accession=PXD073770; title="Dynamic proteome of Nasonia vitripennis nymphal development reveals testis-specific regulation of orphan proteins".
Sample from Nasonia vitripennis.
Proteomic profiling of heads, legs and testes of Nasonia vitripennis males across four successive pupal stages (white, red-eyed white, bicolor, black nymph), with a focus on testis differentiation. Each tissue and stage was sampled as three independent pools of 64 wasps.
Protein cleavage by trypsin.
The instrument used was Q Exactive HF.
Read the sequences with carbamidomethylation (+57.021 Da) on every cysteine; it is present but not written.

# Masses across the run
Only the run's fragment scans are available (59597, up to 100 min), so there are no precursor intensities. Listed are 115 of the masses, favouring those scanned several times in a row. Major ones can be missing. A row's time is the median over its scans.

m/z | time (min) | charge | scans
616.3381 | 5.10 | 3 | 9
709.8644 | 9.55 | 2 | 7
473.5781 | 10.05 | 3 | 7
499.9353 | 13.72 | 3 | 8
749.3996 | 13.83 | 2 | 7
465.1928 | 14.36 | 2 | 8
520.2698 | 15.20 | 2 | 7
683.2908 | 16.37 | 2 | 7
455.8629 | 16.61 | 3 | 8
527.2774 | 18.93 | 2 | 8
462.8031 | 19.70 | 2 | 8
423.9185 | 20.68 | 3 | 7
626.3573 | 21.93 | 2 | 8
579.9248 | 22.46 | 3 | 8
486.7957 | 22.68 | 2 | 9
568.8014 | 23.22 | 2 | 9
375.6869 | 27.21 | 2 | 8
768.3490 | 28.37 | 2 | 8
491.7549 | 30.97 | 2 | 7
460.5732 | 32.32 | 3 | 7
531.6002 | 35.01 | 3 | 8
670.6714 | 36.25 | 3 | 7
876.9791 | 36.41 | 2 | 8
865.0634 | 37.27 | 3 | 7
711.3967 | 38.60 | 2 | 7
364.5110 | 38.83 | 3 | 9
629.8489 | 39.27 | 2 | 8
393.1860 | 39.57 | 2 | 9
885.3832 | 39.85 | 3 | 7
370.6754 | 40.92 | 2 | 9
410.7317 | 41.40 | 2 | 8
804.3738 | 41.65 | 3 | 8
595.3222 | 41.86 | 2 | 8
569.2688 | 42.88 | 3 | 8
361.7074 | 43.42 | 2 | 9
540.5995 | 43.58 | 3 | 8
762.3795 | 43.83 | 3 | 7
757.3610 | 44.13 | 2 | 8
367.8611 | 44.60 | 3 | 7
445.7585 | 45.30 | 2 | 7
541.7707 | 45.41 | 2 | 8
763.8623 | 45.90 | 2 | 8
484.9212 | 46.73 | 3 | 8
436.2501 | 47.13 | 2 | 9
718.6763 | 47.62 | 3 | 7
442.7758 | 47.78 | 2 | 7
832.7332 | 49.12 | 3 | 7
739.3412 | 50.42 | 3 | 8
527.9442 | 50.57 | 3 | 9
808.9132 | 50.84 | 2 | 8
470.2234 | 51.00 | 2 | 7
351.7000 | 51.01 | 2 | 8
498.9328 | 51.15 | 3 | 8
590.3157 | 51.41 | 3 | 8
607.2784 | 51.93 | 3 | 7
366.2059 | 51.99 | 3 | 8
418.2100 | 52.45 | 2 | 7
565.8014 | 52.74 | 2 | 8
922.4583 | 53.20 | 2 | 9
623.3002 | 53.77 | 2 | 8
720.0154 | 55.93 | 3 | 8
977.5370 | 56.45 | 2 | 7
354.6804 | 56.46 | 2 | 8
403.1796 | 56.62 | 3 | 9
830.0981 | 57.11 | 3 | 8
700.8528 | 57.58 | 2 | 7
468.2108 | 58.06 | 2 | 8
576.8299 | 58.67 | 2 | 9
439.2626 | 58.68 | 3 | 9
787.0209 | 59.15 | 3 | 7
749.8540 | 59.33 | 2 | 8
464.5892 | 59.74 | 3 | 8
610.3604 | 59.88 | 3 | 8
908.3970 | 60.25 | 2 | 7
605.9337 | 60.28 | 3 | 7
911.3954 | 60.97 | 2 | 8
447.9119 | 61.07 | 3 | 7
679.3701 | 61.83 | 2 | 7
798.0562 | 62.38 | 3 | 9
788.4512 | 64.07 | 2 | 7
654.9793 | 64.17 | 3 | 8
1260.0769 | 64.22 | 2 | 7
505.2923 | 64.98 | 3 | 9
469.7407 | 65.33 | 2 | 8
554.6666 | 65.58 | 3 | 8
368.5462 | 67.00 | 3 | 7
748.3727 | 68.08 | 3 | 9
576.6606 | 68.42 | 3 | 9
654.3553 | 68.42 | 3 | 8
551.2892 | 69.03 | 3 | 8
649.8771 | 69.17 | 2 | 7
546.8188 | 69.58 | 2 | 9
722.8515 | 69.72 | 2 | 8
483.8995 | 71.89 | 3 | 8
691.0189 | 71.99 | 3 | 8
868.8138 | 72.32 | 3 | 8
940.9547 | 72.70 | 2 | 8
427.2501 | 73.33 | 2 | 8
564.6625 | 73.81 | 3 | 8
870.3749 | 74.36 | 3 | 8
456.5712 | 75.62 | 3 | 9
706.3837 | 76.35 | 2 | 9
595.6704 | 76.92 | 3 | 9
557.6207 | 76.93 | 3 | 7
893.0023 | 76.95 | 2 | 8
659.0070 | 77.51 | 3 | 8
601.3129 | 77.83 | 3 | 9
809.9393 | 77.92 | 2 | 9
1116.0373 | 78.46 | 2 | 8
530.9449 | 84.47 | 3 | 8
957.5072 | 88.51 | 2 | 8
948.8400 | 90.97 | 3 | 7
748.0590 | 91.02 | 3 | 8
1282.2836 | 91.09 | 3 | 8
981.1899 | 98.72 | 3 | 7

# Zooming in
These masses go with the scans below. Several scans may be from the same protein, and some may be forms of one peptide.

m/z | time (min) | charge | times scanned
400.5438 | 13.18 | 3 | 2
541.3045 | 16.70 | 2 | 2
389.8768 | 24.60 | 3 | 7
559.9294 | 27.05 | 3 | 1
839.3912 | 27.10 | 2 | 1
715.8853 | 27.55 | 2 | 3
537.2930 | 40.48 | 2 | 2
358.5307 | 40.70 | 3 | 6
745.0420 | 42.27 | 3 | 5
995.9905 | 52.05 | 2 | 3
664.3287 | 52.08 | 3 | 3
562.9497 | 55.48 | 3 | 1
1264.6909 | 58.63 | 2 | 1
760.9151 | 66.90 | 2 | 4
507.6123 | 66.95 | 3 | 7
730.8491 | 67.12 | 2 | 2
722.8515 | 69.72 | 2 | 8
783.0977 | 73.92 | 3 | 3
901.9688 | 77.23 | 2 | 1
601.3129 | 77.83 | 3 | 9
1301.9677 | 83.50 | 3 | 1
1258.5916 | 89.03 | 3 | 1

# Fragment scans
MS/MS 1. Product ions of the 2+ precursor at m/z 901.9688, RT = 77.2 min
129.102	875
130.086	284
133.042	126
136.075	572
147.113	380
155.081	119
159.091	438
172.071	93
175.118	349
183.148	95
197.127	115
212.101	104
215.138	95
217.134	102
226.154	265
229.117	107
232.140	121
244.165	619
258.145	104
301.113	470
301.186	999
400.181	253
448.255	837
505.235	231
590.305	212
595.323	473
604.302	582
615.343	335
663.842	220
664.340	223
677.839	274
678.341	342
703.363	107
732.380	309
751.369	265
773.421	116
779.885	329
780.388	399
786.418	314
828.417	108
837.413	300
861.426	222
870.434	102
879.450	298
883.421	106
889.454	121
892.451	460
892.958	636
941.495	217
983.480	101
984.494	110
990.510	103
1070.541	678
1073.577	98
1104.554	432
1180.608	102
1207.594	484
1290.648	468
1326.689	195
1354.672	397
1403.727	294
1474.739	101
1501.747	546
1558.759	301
First choice: TENLDRVIEHFFGPK as its M+1 isotope (confidence 99%)
Protein: Apolipophorins (100120378, A0A7M7G5E8)
Ion assignments: y3 301.186, y1-H2O 129.102, y4 448.255, b9 1070.541, parent-NH3(2+) 892.958, y2 244.165, b10(2+) 604.302, b12 1501.747, b10 1207.594, y5 595.323, parent-H2O(2+) 892.451, b13(2+) M+1 780.388, b11 1354.672, y1 147.113, b11(2+) M+1 678.341, y10(2+) 615.343, b13(2+) 779.885, y13(2+) 786.418, y6 732.380, b13 1558.759, y1-NH3 130.086, b11(2+) 677.839, b12(2+) 751.369, y2-H2O 226.154, y11-NH3(2+) 664.340, y7 861.426, y11-H2O(2+) 663.842, b8 941.495, y11-H2O 1326.689, int GP 155.081, b7 828.417, int LD 229.117, y9 1073.577

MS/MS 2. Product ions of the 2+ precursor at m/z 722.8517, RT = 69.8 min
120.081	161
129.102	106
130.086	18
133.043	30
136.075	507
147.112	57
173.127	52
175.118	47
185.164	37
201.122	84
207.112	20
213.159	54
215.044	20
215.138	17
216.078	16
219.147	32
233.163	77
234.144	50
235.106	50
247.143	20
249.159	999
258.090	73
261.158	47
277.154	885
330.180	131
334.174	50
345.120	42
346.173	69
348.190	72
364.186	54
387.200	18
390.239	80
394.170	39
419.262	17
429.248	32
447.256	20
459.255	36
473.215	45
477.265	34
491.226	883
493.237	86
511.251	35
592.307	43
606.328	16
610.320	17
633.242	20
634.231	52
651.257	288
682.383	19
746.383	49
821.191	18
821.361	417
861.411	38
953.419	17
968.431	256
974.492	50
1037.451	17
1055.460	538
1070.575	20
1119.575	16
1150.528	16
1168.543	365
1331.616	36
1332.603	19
First choice: IYLSFVACPCSK (confidence 99%)
Protein: Apolipophorins (100120378, A0A7M7G5E8)
Ion assignments: a2 249.159, b2 277.154, y4 491.226, y9 1055.460, imm Y 136.075, y7 821.361, y10 1168.543, y5 651.257, y8 968.431, imm F 120.081, int LSF-H2O 330.180, y1-H2O 129.102, int LS 201.122, b3 390.239, int CP 258.090, int LSF 348.190, int YLS-H2O 346.173, y1 147.112, int YLS 364.186, y5-NH3 634.231, int LS-CO 173.127, y2 234.144, int SFV 334.174, int SF 235.106, y4-H2O 473.215, int PCS 345.120, y3 394.170, b4-H2O 459.255, y11 1331.616, int YLSF 511.251, b4 477.265, int FV-CO 219.147, imm C(cam) 133.043, int LSFV 447.256, y5-H2O 633.242, int FV 247.143, int SF-CO 207.112, y1-NH3 130.086, y9-H2O 1037.451, b5-H2O 606.328, y10-H2O 1150.528

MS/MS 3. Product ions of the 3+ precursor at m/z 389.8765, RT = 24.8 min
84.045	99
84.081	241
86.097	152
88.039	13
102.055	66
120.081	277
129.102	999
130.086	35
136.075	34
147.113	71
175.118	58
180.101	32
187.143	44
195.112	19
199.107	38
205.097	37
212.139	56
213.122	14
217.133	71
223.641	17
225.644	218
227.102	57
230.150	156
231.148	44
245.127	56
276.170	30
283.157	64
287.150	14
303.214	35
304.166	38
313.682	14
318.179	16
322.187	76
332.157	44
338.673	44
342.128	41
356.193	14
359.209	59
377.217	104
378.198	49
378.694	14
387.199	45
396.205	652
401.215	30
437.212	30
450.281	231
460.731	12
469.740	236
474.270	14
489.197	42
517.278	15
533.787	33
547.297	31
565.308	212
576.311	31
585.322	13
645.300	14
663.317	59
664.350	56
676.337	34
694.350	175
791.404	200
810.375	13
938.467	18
First choice: TKFPEDFRK (confidence 99%)
Protein: Apolipophorins (100120378, A0A7M7G5E8)
Ion assignments: y1-H2O 129.102, y6(2+) 396.205, imm F 120.081, imm K-NH3 84.081, y7(2+) 469.740, y3 450.281, y3(2+) 225.644, y4 565.308, y6 791.404, y5 694.350, b2 230.150, b3 377.217, imm E-H2O 84.045, y3-NH3(2+) 217.133, y1 147.113, imm E 102.055, y4(2+) 283.157, b3-H2O 359.209, int PE 227.102, b2-H2O 212.139, int FP 245.127, y6-H2O(2+) 387.199, y5-H2O(2+) 338.673, int FPED 489.197, int PED 342.128, int PE-CO 199.107, y1-NH3 130.086, y2 303.214, y5-H2O 676.337, y8(2+) 533.787, y4-H2O 547.297, int KF 276.170, y7 938.467, b2-NH3 213.122, b4 474.270, int PEDFR 645.300, y8(3+) 356.193, imm D 88.039, y7-H2O(2+) 460.731

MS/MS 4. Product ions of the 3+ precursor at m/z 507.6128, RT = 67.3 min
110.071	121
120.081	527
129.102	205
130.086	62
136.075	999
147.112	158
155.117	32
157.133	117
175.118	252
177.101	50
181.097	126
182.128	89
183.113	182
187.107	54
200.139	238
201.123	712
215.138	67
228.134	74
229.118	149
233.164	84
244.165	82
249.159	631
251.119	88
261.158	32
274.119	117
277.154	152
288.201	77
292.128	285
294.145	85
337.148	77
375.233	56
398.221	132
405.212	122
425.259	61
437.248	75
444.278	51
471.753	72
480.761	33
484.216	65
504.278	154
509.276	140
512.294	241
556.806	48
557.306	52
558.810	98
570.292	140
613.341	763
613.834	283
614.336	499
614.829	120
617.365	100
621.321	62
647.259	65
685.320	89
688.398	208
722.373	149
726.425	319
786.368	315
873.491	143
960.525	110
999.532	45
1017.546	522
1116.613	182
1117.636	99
First choice: IYQVGSFITSHLR (confidence 99%)
Protein: Apolipophorins (100120378, A0A7M7G5E8)
Ion assignments: imm Y 136.075, y5 613.341, a2 249.159, imm F 120.081, y9 1017.546, y6 726.425, int YQ 292.128, y11-H2O(2+) 613.834, y1 175.118, y4 512.294, int QV-CO 200.139, y10 1116.613, b4 504.278, b2 277.154, y7 873.491, y9(2+) 509.276, b3 405.212, imm H 110.071, y8 960.525, y10(2+) 558.810, int FI-CO 233.164, y2 288.201, y7(2+) 437.248, int QV 228.134, int IT 215.138, y3 425.259, y9-H2O 999.532, y8(2+) 480.761, int FI 261.158

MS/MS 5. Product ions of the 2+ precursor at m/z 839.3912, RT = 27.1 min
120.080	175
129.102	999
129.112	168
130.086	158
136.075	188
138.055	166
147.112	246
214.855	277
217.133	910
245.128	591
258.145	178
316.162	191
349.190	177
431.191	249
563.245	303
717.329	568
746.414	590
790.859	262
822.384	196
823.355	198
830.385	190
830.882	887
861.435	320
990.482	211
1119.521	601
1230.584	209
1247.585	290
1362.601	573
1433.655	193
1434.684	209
First choice: PFADQEEDSEIRNK (confidence 99%)
Protein: Apolipophorins (100120378, A0A7M7G5E8)
Ion assignments: y1-H2O 129.102, a2 217.133, parent-NH3(2+) 830.882, y9 1119.521, b2 245.128, y6 746.414, y11 1362.601, y12(2+) 717.329, y7 861.435, y10 1247.585, y13(2+) 790.859, b4 431.191, y1 147.112, y8 990.482, y12 1433.655, b3 316.162, parent-H2O(2+) 830.385, imm F 120.080, imm R 129.112, y1-NH3 130.086

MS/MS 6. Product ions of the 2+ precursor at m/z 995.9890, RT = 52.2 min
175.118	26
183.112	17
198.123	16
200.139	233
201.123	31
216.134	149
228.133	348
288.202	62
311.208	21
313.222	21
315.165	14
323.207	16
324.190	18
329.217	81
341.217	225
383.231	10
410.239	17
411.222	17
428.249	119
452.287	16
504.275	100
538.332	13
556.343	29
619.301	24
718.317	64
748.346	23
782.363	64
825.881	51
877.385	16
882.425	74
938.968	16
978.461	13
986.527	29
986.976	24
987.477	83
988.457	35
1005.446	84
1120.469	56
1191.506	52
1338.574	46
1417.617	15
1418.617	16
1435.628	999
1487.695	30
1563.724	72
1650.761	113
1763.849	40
First choice: NILSKPFADQEEDSEIR (confidence 99%)
Protein: Apolipophorins (100120378, A0A7M7G5E8)
Ion assignments: y12 1435.628, b2 228.133, a2 200.139, b3 341.217, int SK 216.134, b4 428.249, y14 1650.761, y4 504.275, y8 1005.446, parent-NH3(2+) 987.477, int LSK 329.217, y15(2+) 882.425, y13 1563.724, y13(2+) 782.363, y12(2+) 718.317, y2 288.202, y9 1120.469, y10 1191.506, y14(2+) 825.881, y11 1338.574, y15 1763.849, int LS 201.123, b13 1487.695, b9 986.527, b5 556.343, y1 175.118, y5 619.301, parent-H2O(2+) 986.976, y6 748.346, a3 313.222, int LSK-H2O 311.208, b3-NH3 324.190, b4-H2O 410.239, int LS-H2O 183.112, b4-NH3 411.222, y12-H2O M+1 1418.617, b3-H2O 323.207, y16(2+) 938.968, int SK-H2O 198.123, y7 877.385, y12-H2O 1417.617, b5-H2O 538.332

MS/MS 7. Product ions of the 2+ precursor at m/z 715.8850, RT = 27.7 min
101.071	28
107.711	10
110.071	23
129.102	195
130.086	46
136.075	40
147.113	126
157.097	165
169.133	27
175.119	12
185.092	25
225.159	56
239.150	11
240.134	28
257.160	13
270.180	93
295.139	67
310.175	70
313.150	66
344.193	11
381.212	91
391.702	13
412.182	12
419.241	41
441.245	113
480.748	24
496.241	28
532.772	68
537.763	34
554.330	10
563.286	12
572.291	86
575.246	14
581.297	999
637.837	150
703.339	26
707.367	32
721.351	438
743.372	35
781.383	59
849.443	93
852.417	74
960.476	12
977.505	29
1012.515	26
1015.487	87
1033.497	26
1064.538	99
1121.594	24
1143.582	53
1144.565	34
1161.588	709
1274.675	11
First choice: GVIPSQKPQDAYK (confidence 99%)
Protein: Apolipophorins (100120378, A0A7M7G5E8)
Ion assignments: y10(2+) 581.297, y10 1161.588, y6 721.351, a2 129.102, b2 157.097, y11(2+) 637.837, y1 147.113, int PSQK 441.245, y9 1064.538, y7 849.443, b3 270.180, y3 381.212, y10-H2O(2+) 572.291, y2 310.175, y9(2+) 532.772, int PSQ-H2O 295.139, int PSQ 313.150, y10-H2O 1143.582, y1-NH3 130.086, imm Y 136.075, y10-NH3 1144.565, parent-NH3(2+) 707.367, y8 977.505, y4 496.241, imm Q 101.071, y6-H2O 703.339, int PS 185.092, b11 1121.594, y8-NH3(2+) 480.748, int PQDAY 575.246, int QK 257.160, y8-NH3 960.476, int PQDA 412.182, int SQK 344.193, y11 1274.675

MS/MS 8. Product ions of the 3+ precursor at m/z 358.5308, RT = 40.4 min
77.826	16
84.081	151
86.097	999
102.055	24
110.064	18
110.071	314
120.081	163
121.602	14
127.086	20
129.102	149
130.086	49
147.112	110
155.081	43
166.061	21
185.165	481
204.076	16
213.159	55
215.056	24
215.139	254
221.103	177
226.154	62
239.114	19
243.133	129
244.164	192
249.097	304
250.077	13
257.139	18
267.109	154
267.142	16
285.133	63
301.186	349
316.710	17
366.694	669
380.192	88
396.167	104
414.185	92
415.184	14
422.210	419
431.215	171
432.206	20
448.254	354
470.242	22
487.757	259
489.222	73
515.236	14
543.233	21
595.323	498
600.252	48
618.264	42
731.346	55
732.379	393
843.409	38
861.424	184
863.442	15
First choice: VIEHFFGPK (confidence 99%)
Protein: Apolipophorins (100120378, A0A7M7G5E8)
Ion assignments: imm L/I 86.097, y6(2+) 366.694, y5 595.323, a2 185.165, y7-H2O(2+) 422.210, y6 732.379, y4 448.254, y3 301.186, imm H 110.071, int EH-H2O 249.097, y8(2+) 487.757, int IE-CO 215.139, y2 244.164, y7 861.424, y7(2+) 431.215, imm F 120.081, int EH 267.109, imm K-NH3 84.081, y1-H2O 129.102, int IE 243.133, y1 147.112, int IEH 380.192, int HFFG 489.222, int HF 285.133, y2-H2O 226.154, b2 213.159, y1-NH3 130.086, int GP 155.081, y7-H2O 843.409, imm E 102.055, int GP-CO 127.086, int EH-CO 239.114, int HF-CO 257.139

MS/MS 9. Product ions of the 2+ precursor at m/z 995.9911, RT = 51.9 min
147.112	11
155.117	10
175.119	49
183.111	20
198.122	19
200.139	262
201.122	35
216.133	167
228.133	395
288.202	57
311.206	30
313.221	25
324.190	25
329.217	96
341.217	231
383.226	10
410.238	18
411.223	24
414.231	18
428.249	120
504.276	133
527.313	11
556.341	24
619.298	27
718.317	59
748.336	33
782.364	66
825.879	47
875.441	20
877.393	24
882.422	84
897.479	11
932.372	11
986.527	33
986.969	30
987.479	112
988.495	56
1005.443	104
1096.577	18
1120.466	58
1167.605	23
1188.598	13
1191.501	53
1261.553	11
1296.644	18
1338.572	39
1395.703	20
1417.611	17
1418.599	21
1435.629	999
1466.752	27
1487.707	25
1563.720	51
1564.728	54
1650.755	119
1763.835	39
Same precursor as scan 6 and at about the same time. Shared peaks include that scan's y12, y12(2+), y13, y13(2+), y14, y14(2+), y15 and y15(2+).
First choice: NILSKPFADQEEDSEIR (confidence 99%)
Protein: Apolipophorins (100120378, A0A7M7G5E8)
Ion assignments: y12 1435.629, b2 228.133, a2 200.139, b3 341.217, int SK 216.133, y4 504.276, b4 428.249, y14 1650.755, parent-NH3(2+) 987.479, y8 1005.443, int LSK 329.217, y15(2+) 882.422, y13(2+) 782.364, y12(2+) 718.317, y9 1120.466, y2 288.202, y13 M+1 1564.728, y10 1191.501, y13 1563.720, y1 175.119, y14(2+) 825.879, y15 1763.835, y11 1338.572, int LS 201.122, b9 986.527, int LSK-H2O 311.206, y5 619.298, b3-NH3 324.190, b13 1487.707, a3 313.221, b5 556.341, y7 877.393, b4-NH3 411.223, y12-NH3 1418.599, int LS-H2O 183.111, int SK-H2O 198.122, b10-H2O 1096.577, b4-H2O 410.238, y12-H2O 1417.611

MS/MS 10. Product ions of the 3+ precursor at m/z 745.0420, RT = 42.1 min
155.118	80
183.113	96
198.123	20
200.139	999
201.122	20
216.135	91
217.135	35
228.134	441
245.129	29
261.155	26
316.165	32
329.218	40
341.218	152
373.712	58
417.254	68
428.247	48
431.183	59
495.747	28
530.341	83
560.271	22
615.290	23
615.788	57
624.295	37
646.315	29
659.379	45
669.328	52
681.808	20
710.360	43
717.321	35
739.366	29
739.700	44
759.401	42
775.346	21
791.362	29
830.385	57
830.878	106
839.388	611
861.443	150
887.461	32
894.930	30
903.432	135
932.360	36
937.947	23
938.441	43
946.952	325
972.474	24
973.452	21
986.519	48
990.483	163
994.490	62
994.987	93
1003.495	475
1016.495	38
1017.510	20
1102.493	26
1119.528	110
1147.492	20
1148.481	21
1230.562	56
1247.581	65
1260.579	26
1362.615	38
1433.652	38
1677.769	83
Against scan 9, this peptide measures about 242.14 Da heavier. Recurring here: that scan's b2, b3, b4 and b9. Shifted by that mass: that scan's y1 to 417.254 (y3 here), y2 to 530.341 (y4 here), y5 to 861.443 (y7 here), y7 to 1119.528 (y9 here), y8 to 1247.581 (y10 here).
First choice: NILSKPFADQEEDSEIRNK (confidence 99%)
Protein: Apolipophorins (100120378, A0A7M7G5E8)
Ion assignments: a2 200.139, y14(2+) 839.388, y17(2+) 1003.495, b2 228.134, y16(2+) 946.952, y8 990.483, b3 341.218, y7 861.443, y15(2+) 903.432, y9 1119.528, y14-NH3(2+) 830.878, int LS-H2O 183.113, y17-NH3(2+) 994.987, int SK 216.135, y14 1677.769, y4 530.341, y3 417.254, y10 1247.581, y17-H2O(2+) 994.490, y6(2+) 373.712, y14-H2O(2+) 830.385, y10-NH3(2+) 615.788, y10-NH3 1230.562, y17(3+) 669.328, b9 986.519, b4 428.247, y5 659.379, parent-NH3(3+) M+1 739.700, y16-NH3(2+) 938.441, int LSK 329.218, y12 1433.652, y11 1362.615, y10(2+) 624.295, int PF-CO 217.135, y12(2+) 717.321, int PFA 316.165, y15-NH3(2+) 894.930, int PF 245.129, parent-NH3(3+) 739.366, y8(2+) 495.747, y9-NH3 1102.493, y2 261.155, y8-H2O 972.474, y16-H2O(2+) 937.947, y10-H2O(2+) 615.290, y9(2+) 560.271, y8-NH3 973.452, int LS 201.122, int SK-H2O 198.123, y11(2+) 681.808

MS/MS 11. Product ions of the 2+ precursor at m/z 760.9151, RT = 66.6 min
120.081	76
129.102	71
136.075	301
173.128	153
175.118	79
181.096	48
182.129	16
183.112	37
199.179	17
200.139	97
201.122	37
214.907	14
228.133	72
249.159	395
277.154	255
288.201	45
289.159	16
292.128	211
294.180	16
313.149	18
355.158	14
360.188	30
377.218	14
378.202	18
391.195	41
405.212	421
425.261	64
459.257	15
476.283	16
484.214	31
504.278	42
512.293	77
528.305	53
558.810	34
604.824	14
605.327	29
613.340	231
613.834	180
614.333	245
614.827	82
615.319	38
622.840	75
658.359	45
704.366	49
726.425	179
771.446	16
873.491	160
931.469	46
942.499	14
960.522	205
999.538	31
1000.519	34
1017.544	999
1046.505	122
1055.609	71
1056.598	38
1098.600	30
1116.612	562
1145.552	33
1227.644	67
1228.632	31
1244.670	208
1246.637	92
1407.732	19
The same neutral mass as scan 4, at another charge. Recurring here: that scan's y4, y5, y6, y7, y8, y9, y10 and y10(2+).
First choice: IYQVGSFITSHLR (confidence 99%)
Protein: Apolipophorins (100120378, A0A7M7G5E8)
Ion assignments: y9 1017.544, y10 1116.612, b3 405.212, a2 249.159, imm Y 136.075, b2 277.154, y11-H2O(2+) M+1 614.333, y5 613.340, int YQ 292.128, y11 1244.670, y8 960.522, y11-H2O(2+) 613.834, y6 726.425, y7 873.491, int QV-CO 200.139, y1 175.118, y4 512.293, imm F 120.081, y11(2+) 622.840, int QV 228.133, y11-NH3 1227.644, y3 425.261, y12(2+) 704.366, y2 288.201, b4 504.278, int YQV 391.195, y9-NH3 1000.519, y10(2+) 558.810, y9-H2O 999.538, y10-H2O 1098.600, y12 1407.732, a4 476.283, a3 377.218

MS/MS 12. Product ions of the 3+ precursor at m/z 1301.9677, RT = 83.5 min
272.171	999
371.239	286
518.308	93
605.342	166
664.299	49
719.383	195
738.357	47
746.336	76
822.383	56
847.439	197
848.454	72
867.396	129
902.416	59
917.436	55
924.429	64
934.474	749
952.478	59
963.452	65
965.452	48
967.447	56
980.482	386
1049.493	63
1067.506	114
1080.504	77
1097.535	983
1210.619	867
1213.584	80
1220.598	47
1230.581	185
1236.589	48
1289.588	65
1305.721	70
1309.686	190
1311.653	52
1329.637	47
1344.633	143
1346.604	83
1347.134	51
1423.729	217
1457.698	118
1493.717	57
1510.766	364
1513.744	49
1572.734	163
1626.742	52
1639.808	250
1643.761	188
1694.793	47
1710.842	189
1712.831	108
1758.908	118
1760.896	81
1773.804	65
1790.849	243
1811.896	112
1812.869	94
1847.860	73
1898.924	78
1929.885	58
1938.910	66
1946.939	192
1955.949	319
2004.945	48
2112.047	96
First choice: KFSFNNEISYNLDAFGVGSTAESNVIYSQNSFVPR as its M+2 isotope (confidence 99%)
Protein: Apolipophorins (100120378, A0A7M7G5E8)
Ion assignments: y2 272.171, y9 1097.535, y10 1210.619, y8 934.474, b8 980.482, y13 1510.766, y18 1955.949, y3 371.239, y14 1639.808, b15 1790.849, y12 1423.729, y7 847.439, y6 719.383, b17 1946.939, y11 1309.686, y15 1710.842, b14 1643.761, b10 1230.581, y5 605.342, b13 1572.734, b11 1344.633, b7 867.396, b12 1457.698, b9 1067.506, y16 1811.896, y20 2112.047, y4 518.308, y17 1898.924, y9-NH3 1080.504, b16 1847.860, y18-NH3 1938.910, b15-NH3 1773.804, b8-NH3 963.452, b16(2+) 924.429, b9-H2O 1049.493, b17-NH3 1929.885, y13-NH3 1493.717, b14(2+) 822.383, y8-NH3 917.436, b14-NH3 1626.742, b11-NH3(2+) 664.299, b17-NH3(2+) 965.452, b6 738.357

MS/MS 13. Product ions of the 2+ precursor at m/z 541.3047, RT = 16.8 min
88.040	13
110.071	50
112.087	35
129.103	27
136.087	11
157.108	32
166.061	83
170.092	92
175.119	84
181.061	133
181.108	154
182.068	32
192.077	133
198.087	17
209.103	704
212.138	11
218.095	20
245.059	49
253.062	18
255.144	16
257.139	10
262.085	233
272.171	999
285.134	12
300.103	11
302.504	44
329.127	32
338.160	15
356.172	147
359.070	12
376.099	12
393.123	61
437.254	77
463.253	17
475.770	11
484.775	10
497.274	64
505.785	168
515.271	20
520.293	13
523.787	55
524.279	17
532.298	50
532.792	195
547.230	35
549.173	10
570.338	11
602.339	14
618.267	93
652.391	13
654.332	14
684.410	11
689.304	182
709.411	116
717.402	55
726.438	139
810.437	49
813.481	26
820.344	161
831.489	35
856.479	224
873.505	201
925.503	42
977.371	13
First choice: AHFGQIRPR (confidence 99%)
Protein: Apolipophorins (100120378, A0A7M7G5E8)
Ion assignments: y2 272.171, b2 209.103, y7-NH3 856.479, y7 873.505, parent-NH3(2+) 532.792, y8(2+) 505.785, a2 181.108, b3 356.172, y6 726.438, y6-NH3 709.411, y1 175.119, y7(2+) 437.254, y8-NH3(2+) 497.274, parent-H2O(2+) 532.298, imm H 110.071, b7 810.437, imm R-NH3 112.087, y1-H2O 157.108, y2-NH3 255.144, b3-H2O 338.160, b6 654.332, y5-NH3 652.391, int HF 285.134, int HF-CO 257.139
Probable second peptide in the scan: NM[Oxidation]MAACDPR (2+, m/z 541.21): b2 262.085, b3 393.123, y4 547.230, y5 618.267, y6 689.304, y7 820.344

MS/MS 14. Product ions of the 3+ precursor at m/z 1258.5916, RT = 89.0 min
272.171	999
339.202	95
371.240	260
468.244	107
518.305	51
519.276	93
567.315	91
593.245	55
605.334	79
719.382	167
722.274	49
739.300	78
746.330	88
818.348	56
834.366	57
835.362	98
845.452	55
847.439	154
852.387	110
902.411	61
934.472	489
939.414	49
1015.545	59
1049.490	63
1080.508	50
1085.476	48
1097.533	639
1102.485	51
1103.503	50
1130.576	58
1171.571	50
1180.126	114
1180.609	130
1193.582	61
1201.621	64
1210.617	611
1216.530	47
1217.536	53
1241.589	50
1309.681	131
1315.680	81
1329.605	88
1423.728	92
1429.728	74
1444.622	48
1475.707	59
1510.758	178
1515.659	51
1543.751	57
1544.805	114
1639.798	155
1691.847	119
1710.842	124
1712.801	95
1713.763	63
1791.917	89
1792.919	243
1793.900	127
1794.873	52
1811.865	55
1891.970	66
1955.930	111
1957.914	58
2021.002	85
First choice: FSFNNEISYNLDAFGVGSTAESNVIYSQNSFVPR (confidence 99%)
Protein: Apolipophorins (100120378, A0A7M7G5E8)
Ion assignments: y2 272.171, y9 1097.533, y10 1210.617, y8 934.472, y3 371.240, y13 1510.758, y6 719.382, y14 1639.798, y7 847.439, y11 1309.681, y16-H2O 1793.900, y15 1710.842, y18 1955.930, b7 852.387, b7-NH3 835.362, y12 1423.728, b11 1329.605, y5 605.334, b6 739.300, y10-NH3 1193.582, b7-H2O 834.366, y16 1811.865, b10 M+1 1217.536, y16-NH3 1794.873, b9 1102.485, b13 1515.659, y4 518.305, y9-NH3 1080.508, b8 939.414, b6-NH3 722.274, b12 1444.622, b10 1216.530

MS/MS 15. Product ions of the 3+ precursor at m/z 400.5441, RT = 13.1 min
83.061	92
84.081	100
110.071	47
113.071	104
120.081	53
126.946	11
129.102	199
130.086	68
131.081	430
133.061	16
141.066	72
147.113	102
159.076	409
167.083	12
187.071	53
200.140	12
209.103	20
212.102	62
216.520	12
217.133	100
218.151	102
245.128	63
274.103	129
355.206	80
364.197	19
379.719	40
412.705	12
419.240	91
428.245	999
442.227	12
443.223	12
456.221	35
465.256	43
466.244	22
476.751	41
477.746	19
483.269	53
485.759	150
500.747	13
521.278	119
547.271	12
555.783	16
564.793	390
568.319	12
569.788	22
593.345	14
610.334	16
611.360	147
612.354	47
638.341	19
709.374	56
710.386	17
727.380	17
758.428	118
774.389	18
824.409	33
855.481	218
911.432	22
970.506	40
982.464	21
First choice: ASADPFKQHAK (confidence 99%)
Protein: Apolipophorins (100120378, A0A7M7G5E8)
Ion assignments: y7(2+) 428.245, a2 131.081, b2 159.076, y10(2+) 564.793, y7 855.481, y1-H2O 129.102, y8(2+) 485.759, y5 611.360, int SAD 274.103, y9(2+) 521.278, y6 758.428, y1 147.113, y2 218.151, imm K-NH3 84.081, int PF-CO 217.133, y3 355.206, b2-H2O 141.066, y1-NH3 130.086, int PF 245.128, b3-H2O 212.102, int PFKQHA 709.374, int AD 187.071, imm F 120.081, y4 483.269, imm H 110.071, y4-H2O 465.256, y8-H2O(2+) 476.751, y6(2+) 379.719, y8 970.506, y4-NH3 466.244, b9 982.464, int HA 209.103, int PFKQH 638.341, y10-H2O(2+) 555.783, y2-H2O 200.140

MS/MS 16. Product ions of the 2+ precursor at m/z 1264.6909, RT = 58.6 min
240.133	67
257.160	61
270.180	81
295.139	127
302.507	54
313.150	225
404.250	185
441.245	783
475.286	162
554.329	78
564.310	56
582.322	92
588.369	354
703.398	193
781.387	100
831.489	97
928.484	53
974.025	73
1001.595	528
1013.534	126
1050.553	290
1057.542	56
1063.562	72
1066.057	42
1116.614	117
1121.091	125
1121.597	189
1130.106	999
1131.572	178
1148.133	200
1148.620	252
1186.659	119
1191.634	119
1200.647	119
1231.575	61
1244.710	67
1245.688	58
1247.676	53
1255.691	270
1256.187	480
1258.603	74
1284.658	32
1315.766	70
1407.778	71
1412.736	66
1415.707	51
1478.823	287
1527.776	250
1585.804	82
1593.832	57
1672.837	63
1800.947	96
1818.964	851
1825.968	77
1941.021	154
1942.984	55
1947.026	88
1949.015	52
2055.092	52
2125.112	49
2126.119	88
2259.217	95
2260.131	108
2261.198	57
Against scan 7, the neutral mass is about 1097.61 Da heavier. Shared peaks include that scan's b3 and b11. Shifted by that mass: scan 7's y1 to 1244.710 (y12 here), y2 to 1407.778 (y13 here), y3 to 1478.823 (y14 here), y4 to 1593.832 (y15 here), y6 to 1818.964 (y17 here).
First choice: GVIPSQKPQDAYKDGLKDLAGLSK (confidence 99%)
Protein: Apolipophorins (100120378, A0A7M7G5E8)
Ion assignments: y21(2+) 1130.106, y17 1818.964, int PSQK 441.245, y10 1001.595, parent-NH3(2+) 1256.187, y6 588.369, b10 1050.553, y14 1478.823, parent-H2O(2+) 1255.691, b14 1527.776, int PSQ 313.150, b22(2+) 1148.133, y7 703.398, b11 1121.597, y4 404.250, y5 475.286, b18 1941.021, int PSQ-H2O 295.139, y21-H2O(2+) 1121.091, y22(2+) 1186.659, b23(2+) 1191.634, y11 1116.614, y8 831.489, y17-H2O 1800.947, y21 2259.217, b6 582.322, y18 1947.026, b20 M+1 2126.119, b3 270.180, a6 554.329, b17 1825.968, y18(2+) 974.025, y13 1407.778, y12 1244.710, b13 1412.736, int QK 257.160, y15 1593.832, b6-H2O 564.310, b20 2125.112, b12 1284.658

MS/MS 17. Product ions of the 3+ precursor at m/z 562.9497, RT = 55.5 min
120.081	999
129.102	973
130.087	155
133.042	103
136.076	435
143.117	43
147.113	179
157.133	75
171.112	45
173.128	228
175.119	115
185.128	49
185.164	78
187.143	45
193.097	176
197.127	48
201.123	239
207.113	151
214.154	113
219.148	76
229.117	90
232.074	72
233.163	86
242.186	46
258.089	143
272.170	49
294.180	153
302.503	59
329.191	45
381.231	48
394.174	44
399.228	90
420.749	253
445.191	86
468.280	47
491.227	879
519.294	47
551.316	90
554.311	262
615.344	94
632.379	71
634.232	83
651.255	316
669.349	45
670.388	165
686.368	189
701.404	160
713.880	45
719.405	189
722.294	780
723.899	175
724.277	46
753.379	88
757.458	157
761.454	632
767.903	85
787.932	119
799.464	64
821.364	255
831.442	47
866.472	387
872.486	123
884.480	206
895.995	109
Against scan 2, the neutral mass is about 242.14 Da heavier. Shared peaks include that scan's y1, y3, y4, y5 and y7. Moved by the same mass: that scan's b2 to 519.294 (b4 here), b3 to 632.379 (b5 here), b4 to 719.405 (b6 here).
First choice: NKIYLSFVACPCSK (confidence 99%)
Protein: Apolipophorins (100120378, A0A7M7G5E8)
Ion assignments: imm F 120.081, y1-H2O 129.102, y4 491.227, y6 722.294, imm Y 136.076, b7 866.472, y5 651.255, y7 821.364, int LS 201.123, int LS-CO 173.128, b6 719.405, y1 147.113, b6-H2O 701.404, y1-NH3 130.087, int CP 258.089, imm C(cam) 133.042, b5-NH3 615.344, y5-NH3 634.232, int AC 232.074, b5 632.379, b4 519.294, int KI 242.186, int VA 171.112, y3 394.174, int VA-CO 143.117

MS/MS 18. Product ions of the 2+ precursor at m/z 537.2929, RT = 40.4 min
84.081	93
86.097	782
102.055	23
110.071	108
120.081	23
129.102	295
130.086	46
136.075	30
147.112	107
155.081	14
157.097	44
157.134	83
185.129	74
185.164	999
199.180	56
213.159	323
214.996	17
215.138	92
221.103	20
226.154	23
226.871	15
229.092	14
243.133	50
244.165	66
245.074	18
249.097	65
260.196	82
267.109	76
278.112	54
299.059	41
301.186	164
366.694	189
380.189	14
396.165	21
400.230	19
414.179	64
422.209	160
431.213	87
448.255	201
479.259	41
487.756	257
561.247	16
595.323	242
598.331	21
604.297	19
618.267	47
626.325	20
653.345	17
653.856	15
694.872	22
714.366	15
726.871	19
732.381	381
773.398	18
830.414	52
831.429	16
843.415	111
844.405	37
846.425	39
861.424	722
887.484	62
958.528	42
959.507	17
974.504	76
Same neutral mass as scan 8, in a different charge state and at about the same time. Recurring here: that scan's y3, y4, y5, y6, y6(2+), y7, y7(2+) and y8(2+).
First choice: VIEHFFGPK (confidence 99%)
Protein: Apolipophorins (100120378, A0A7M7G5E8)
Ion assignments: a2 185.164, imm L/I 86.097, y7 861.424, y6 732.381, b2 213.159, y1-H2O 129.102, y8(2+) 487.756, y5 595.323, y4 448.255, y6(2+) 366.694, y3 301.186, y7-H2O(2+) 422.209, y7-H2O 843.415, imm H 110.071, y1 147.112, imm K-NH3 84.081, int IE-CO 215.138, y7(2+) 431.213, int EH 267.109, y8 974.504, y2 244.165, int EH-H2O 249.097, int EHF 414.179, b7 830.414, int IE 243.133, y1-NH3 130.086, b4 479.259, y7-NH3 844.405, y2-H2O 226.154, imm E 102.055, imm F 120.081, a5 598.331, int EHF-H2O 396.165, b5 626.325, b6 773.398, int EHFF 561.247, int IEH 380.189, int GP 155.081

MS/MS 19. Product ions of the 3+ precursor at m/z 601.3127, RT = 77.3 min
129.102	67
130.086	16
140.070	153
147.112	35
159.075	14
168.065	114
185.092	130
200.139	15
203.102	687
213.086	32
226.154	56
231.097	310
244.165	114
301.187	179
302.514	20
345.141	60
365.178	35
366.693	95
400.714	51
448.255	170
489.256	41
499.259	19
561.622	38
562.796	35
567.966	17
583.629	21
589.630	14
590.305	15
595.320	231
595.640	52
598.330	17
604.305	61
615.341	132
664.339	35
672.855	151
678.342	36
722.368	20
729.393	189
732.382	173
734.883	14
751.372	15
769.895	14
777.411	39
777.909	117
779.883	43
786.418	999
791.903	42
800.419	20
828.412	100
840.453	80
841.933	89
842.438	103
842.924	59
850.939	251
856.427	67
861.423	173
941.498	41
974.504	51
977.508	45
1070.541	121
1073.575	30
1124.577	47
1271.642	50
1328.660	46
Compared with scan 18, this peptide measures about 728.35 Da heavier. The peaks in common include scan 18's y2, y3, y4, y5, y6, y6(2+), y7 and y8. Moved by the same mass: scan 18's b2 to 941.498 (b8 here).
First choice: TENLDRVIEHFFGPK (confidence 99%)
Protein: Apolipophorins (100120378, A0A7M7G5E8)
Ion assignments: y13(2+) 786.418, a2 203.102, b2 231.097, y14(2+) 850.939, y5 595.320, y12(2+) 729.393, y3 301.187, y6 732.382, y7 861.423, y4 448.255, y11(2+) 672.855, y10(2+) 615.341, b9 1070.541, y13-NH3(2+) 777.909, y2 244.165, y14-H2O(2+) M+1 842.438, b7 828.412, y6(2+) 366.693, y14-H2O(2+) 841.933, y1-H2O 129.102, b10(2+) 604.305, b3 345.141, y2-H2O 226.154, parent-NH3(3+) 595.640, y8 974.504, b13(2+) 779.883, b8 941.498, y13-H2O(2+) 777.411, y1 147.112, y11-NH3(2+) 664.339, b6(2+) 365.178, b2-H2O 213.086, y9 1073.575, a7 800.419, int NLDR 499.259, y1-NH3 130.086, b12(2+) 751.372

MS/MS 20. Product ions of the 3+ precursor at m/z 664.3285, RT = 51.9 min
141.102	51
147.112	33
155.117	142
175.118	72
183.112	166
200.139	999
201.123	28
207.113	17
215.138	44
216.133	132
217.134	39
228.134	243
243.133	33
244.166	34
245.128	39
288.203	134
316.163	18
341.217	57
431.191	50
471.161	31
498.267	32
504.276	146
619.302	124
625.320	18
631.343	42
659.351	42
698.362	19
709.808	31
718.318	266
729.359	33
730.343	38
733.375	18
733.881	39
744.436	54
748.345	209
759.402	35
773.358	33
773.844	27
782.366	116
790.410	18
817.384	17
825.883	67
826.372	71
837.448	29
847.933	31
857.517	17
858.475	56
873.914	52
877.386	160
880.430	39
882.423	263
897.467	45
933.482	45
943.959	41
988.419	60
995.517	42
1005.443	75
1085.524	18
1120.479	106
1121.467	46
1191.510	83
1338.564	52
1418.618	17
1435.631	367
Same neutral mass as scan 6, in a different charge state and at about the same time. The peaks in common include that scan's y8, y9, y10, y12, y12(2+), y13(2+), y14(2+) and y15(2+).
First choice: NILSKPFADQEEDSEIR (confidence 99%)
Protein: Apolipophorins (100120378, A0A7M7G5E8)
Ion assignments: a2 200.139, y12 1435.631, y12(2+) 718.318, y15(2+) 882.423, b2 228.134, y6 748.345, int LS-H2O 183.112, y7 877.386, y4 504.276, y2 288.203, int SK 216.133, y5 619.302, y13(2+) 782.366, y9 1120.479, y10 1191.510, y8 1005.443, y1 175.118, y14(2+) 825.883, y8-NH3 988.419, b3 341.217, y15-NH3(2+) 873.914, int PFAD 431.191, int EI-CO 215.138, int PF 245.128, int PF-CO 217.134, y13-H2O(2+) 773.358, int EI 243.133, y12-NH3(2+) 709.808, int LS 201.123, int PFA 316.163

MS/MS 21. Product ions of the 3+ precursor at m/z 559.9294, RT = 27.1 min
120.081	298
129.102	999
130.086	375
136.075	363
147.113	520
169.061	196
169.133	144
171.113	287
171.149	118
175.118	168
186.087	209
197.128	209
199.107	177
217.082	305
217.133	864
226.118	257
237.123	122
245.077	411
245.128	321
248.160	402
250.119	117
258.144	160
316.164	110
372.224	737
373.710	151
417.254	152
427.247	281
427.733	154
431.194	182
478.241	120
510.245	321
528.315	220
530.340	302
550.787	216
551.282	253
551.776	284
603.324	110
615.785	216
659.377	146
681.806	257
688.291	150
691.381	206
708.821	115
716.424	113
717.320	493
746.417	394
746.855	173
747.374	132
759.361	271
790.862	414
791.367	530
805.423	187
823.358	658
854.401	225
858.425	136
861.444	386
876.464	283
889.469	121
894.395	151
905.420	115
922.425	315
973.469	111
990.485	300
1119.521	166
Same neutral mass as scan 5, in a different charge state and at about the same time. Recurring here: scan 5's b4, y1, y6, y7, y8, y9, y12(2+) and y13(2+).
First choice: PFADQEEDSEIRNK (confidence 99%)
Protein: Apolipophorins (100120378, A0A7M7G5E8)
Ion assignments: y1-H2O 129.102, a2 217.133, y13(2+) M+1 791.367, y1 147.113, y12(2+) 717.320, y13(2+) 790.862, y6 746.417, y7 861.444, y1-NH3 130.086, b2 245.128, y4 530.340, y8 990.485, imm F 120.081, y11(2+) 681.806, y10-NH3(2+) 615.785, b4 431.194, y9 1119.521, y3 417.254, y6(2+) 373.710, b6 688.291, y5 659.377, y12-NH3(2+) 708.821, y8-NH3 973.469, b3 316.164

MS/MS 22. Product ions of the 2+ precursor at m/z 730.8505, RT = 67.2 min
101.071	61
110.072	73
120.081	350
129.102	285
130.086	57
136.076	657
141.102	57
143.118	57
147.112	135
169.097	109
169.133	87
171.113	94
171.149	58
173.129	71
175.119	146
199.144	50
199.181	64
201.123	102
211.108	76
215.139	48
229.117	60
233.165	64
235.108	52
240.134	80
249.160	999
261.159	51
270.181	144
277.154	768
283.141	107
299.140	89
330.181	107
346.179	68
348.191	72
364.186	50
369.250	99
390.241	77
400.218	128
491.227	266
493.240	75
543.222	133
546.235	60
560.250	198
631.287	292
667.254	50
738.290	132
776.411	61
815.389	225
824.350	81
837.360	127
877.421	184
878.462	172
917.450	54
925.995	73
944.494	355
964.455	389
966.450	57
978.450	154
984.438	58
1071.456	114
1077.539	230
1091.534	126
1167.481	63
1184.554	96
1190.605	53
Against scan 2, this peptide measures about 16.00 Da heavier. Recurring here: scan 2's b2, b3 and y1. Shifted by that mass: scan 2's y5 to 667.254, y7 to 837.360, y8 to 984.438, y9 to 1071.456, y10 to 1184.554.
First choice: IYLSFVACP[Oxidation]CSK (confidence 70%)
Protein: Apolipophorins (100120378, A0A7M7G5E8), if the peptide is right
Ion assignments: a2 249.160, b2 277.154, imm Y 136.076, imm F 120.081, y1-H2O 129.102, y1 147.112, y6 738.290, y7 837.360, y9 1071.456, int LSF-H2O 330.181, y10 1184.554, b3 390.241, int LSF 348.191, int YLS-H2O 346.179, y8 984.438, y1-NH3 130.086, y5 667.254, int YLS 364.186

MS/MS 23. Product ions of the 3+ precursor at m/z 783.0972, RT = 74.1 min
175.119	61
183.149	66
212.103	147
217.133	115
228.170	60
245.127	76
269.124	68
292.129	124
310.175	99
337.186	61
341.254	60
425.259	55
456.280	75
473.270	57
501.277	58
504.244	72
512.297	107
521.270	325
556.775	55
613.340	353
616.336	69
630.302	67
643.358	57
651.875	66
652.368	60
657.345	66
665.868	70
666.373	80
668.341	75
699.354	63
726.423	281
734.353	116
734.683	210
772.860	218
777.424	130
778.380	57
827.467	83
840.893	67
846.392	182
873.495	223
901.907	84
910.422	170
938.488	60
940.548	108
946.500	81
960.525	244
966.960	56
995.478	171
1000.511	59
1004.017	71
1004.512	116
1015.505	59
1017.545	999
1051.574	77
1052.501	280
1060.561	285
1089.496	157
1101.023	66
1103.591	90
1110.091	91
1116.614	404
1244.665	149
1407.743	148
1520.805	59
Against scan 4, the neutral mass is about 826.45 Da heavier. Recurring here: scan 4's y3, y4, y5, y6, y7, y8, y9 and y10. Shifted by that mass: scan 4's b2 to 1103.591 (b9 here).
First choice: KVLDNEKIYQVGSFITSHLR (confidence 99%)
Protein: Apolipophorins (100120378, A0A7M7G5E8)
Ion assignments: y9 1017.545, y10 1116.614, y5 613.340, y18(2+) 1060.561, y6 726.423, y8 960.525, y7 873.495, y11 1244.665, y12 1407.743, parent-NH3(3+) 777.424, int YQ 292.129, y17(2+) M+1 1004.512, b8 940.548, y4 512.297, y19(2+) 1110.091, b9 1103.591, b7 827.467, y16(2+) 946.500, b11(2+) M+1 666.373, b4 456.280, y17(2+) 1004.017, b11(2+) 665.868, b10(2+) 616.336, b6 699.354, y1 175.119, b3 341.254, b2 228.170, y9-NH3 1000.511, y13 1520.805, y3 425.259

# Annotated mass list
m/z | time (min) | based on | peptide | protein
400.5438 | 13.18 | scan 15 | ASADPFKQHAK | Apolipophorins (A0A7M7G5E8)
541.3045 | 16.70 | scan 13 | AHFGQIRPR | Apolipophorins (A0A7M7G5E8)
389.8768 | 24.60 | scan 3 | TKFPEDFRK | Apolipophorins (A0A7M7G5E8)
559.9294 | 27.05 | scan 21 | PFADQEEDSEIRNK | Apolipophorins (A0A7M7G5E8)
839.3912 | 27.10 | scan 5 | PFADQEEDSEIRNK | Apolipophorins (A0A7M7G5E8)
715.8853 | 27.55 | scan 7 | GVIPSQKPQDAYK | Apolipophorins (A0A7M7G5E8)
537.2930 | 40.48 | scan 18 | VIEHFFGPK | Apolipophorins (A0A7M7G5E8)
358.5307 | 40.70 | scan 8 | VIEHFFGPK | Apolipophorins (A0A7M7G5E8)
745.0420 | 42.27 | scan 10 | NILSKPFADQEEDSEIRNK | Apolipophorins (A0A7M7G5E8)
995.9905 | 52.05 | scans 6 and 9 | NILSKPFADQEEDSEIR | Apolipophorins (A0A7M7G5E8)
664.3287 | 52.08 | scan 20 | NILSKPFADQEEDSEIR | Apolipophorins (A0A7M7G5E8)
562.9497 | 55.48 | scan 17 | NKIYLSFVACPCSK | Apolipophorins (A0A7M7G5E8)
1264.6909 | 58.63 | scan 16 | GVIPSQKPQDAYKDGLKDLAGLSK | Apolipophorins (A0A7M7G5E8)
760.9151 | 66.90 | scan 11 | IYQVGSFITSHLR | Apolipophorins (A0A7M7G5E8)
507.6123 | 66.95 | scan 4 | IYQVGSFITSHLR | Apolipophorins (A0A7M7G5E8)
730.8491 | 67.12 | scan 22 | IYLSFVACP[Oxidation]CSK (uncertain) | Apolipophorins (A0A7M7G5E8), if the peptide is right
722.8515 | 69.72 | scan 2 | IYLSFVACPCSK | Apolipophorins (A0A7M7G5E8)
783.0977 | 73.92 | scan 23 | KVLDNEKIYQVGSFITSHLR | Apolipophorins (A0A7M7G5E8)
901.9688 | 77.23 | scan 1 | TENLDRVIEHFFGPK as its M+1 isotope | Apolipophorins (A0A7M7G5E8)
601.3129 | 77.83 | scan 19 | TENLDRVIEHFFGPK | Apolipophorins (A0A7M7G5E8)
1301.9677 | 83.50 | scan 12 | KFSFNNEISYNLDAFGVGSTAESNVIYSQNSFVPR as its M+2 isotope | Apolipophorins (A0A7M7G5E8)
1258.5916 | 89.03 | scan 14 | FSFNNEISYNLDAFGVGSTAESNVIYSQNSFVPR | Apolipophorins (A0A7M7G5E8)

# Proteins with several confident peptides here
- Scans 1, 2, 3, 4, 5, 6, 7, 8, 9, 10, 11, 12, 13, 14, 15, 16, 17, 18, 19, 20, 21 and 23: 16 peptides of Apolipophorins (100120378, A0A7M7G5E8). These scans cover residues 520-550, 557-576, 580-642 and 666-704 of its 3385 residues. Scan 22 may belong here too.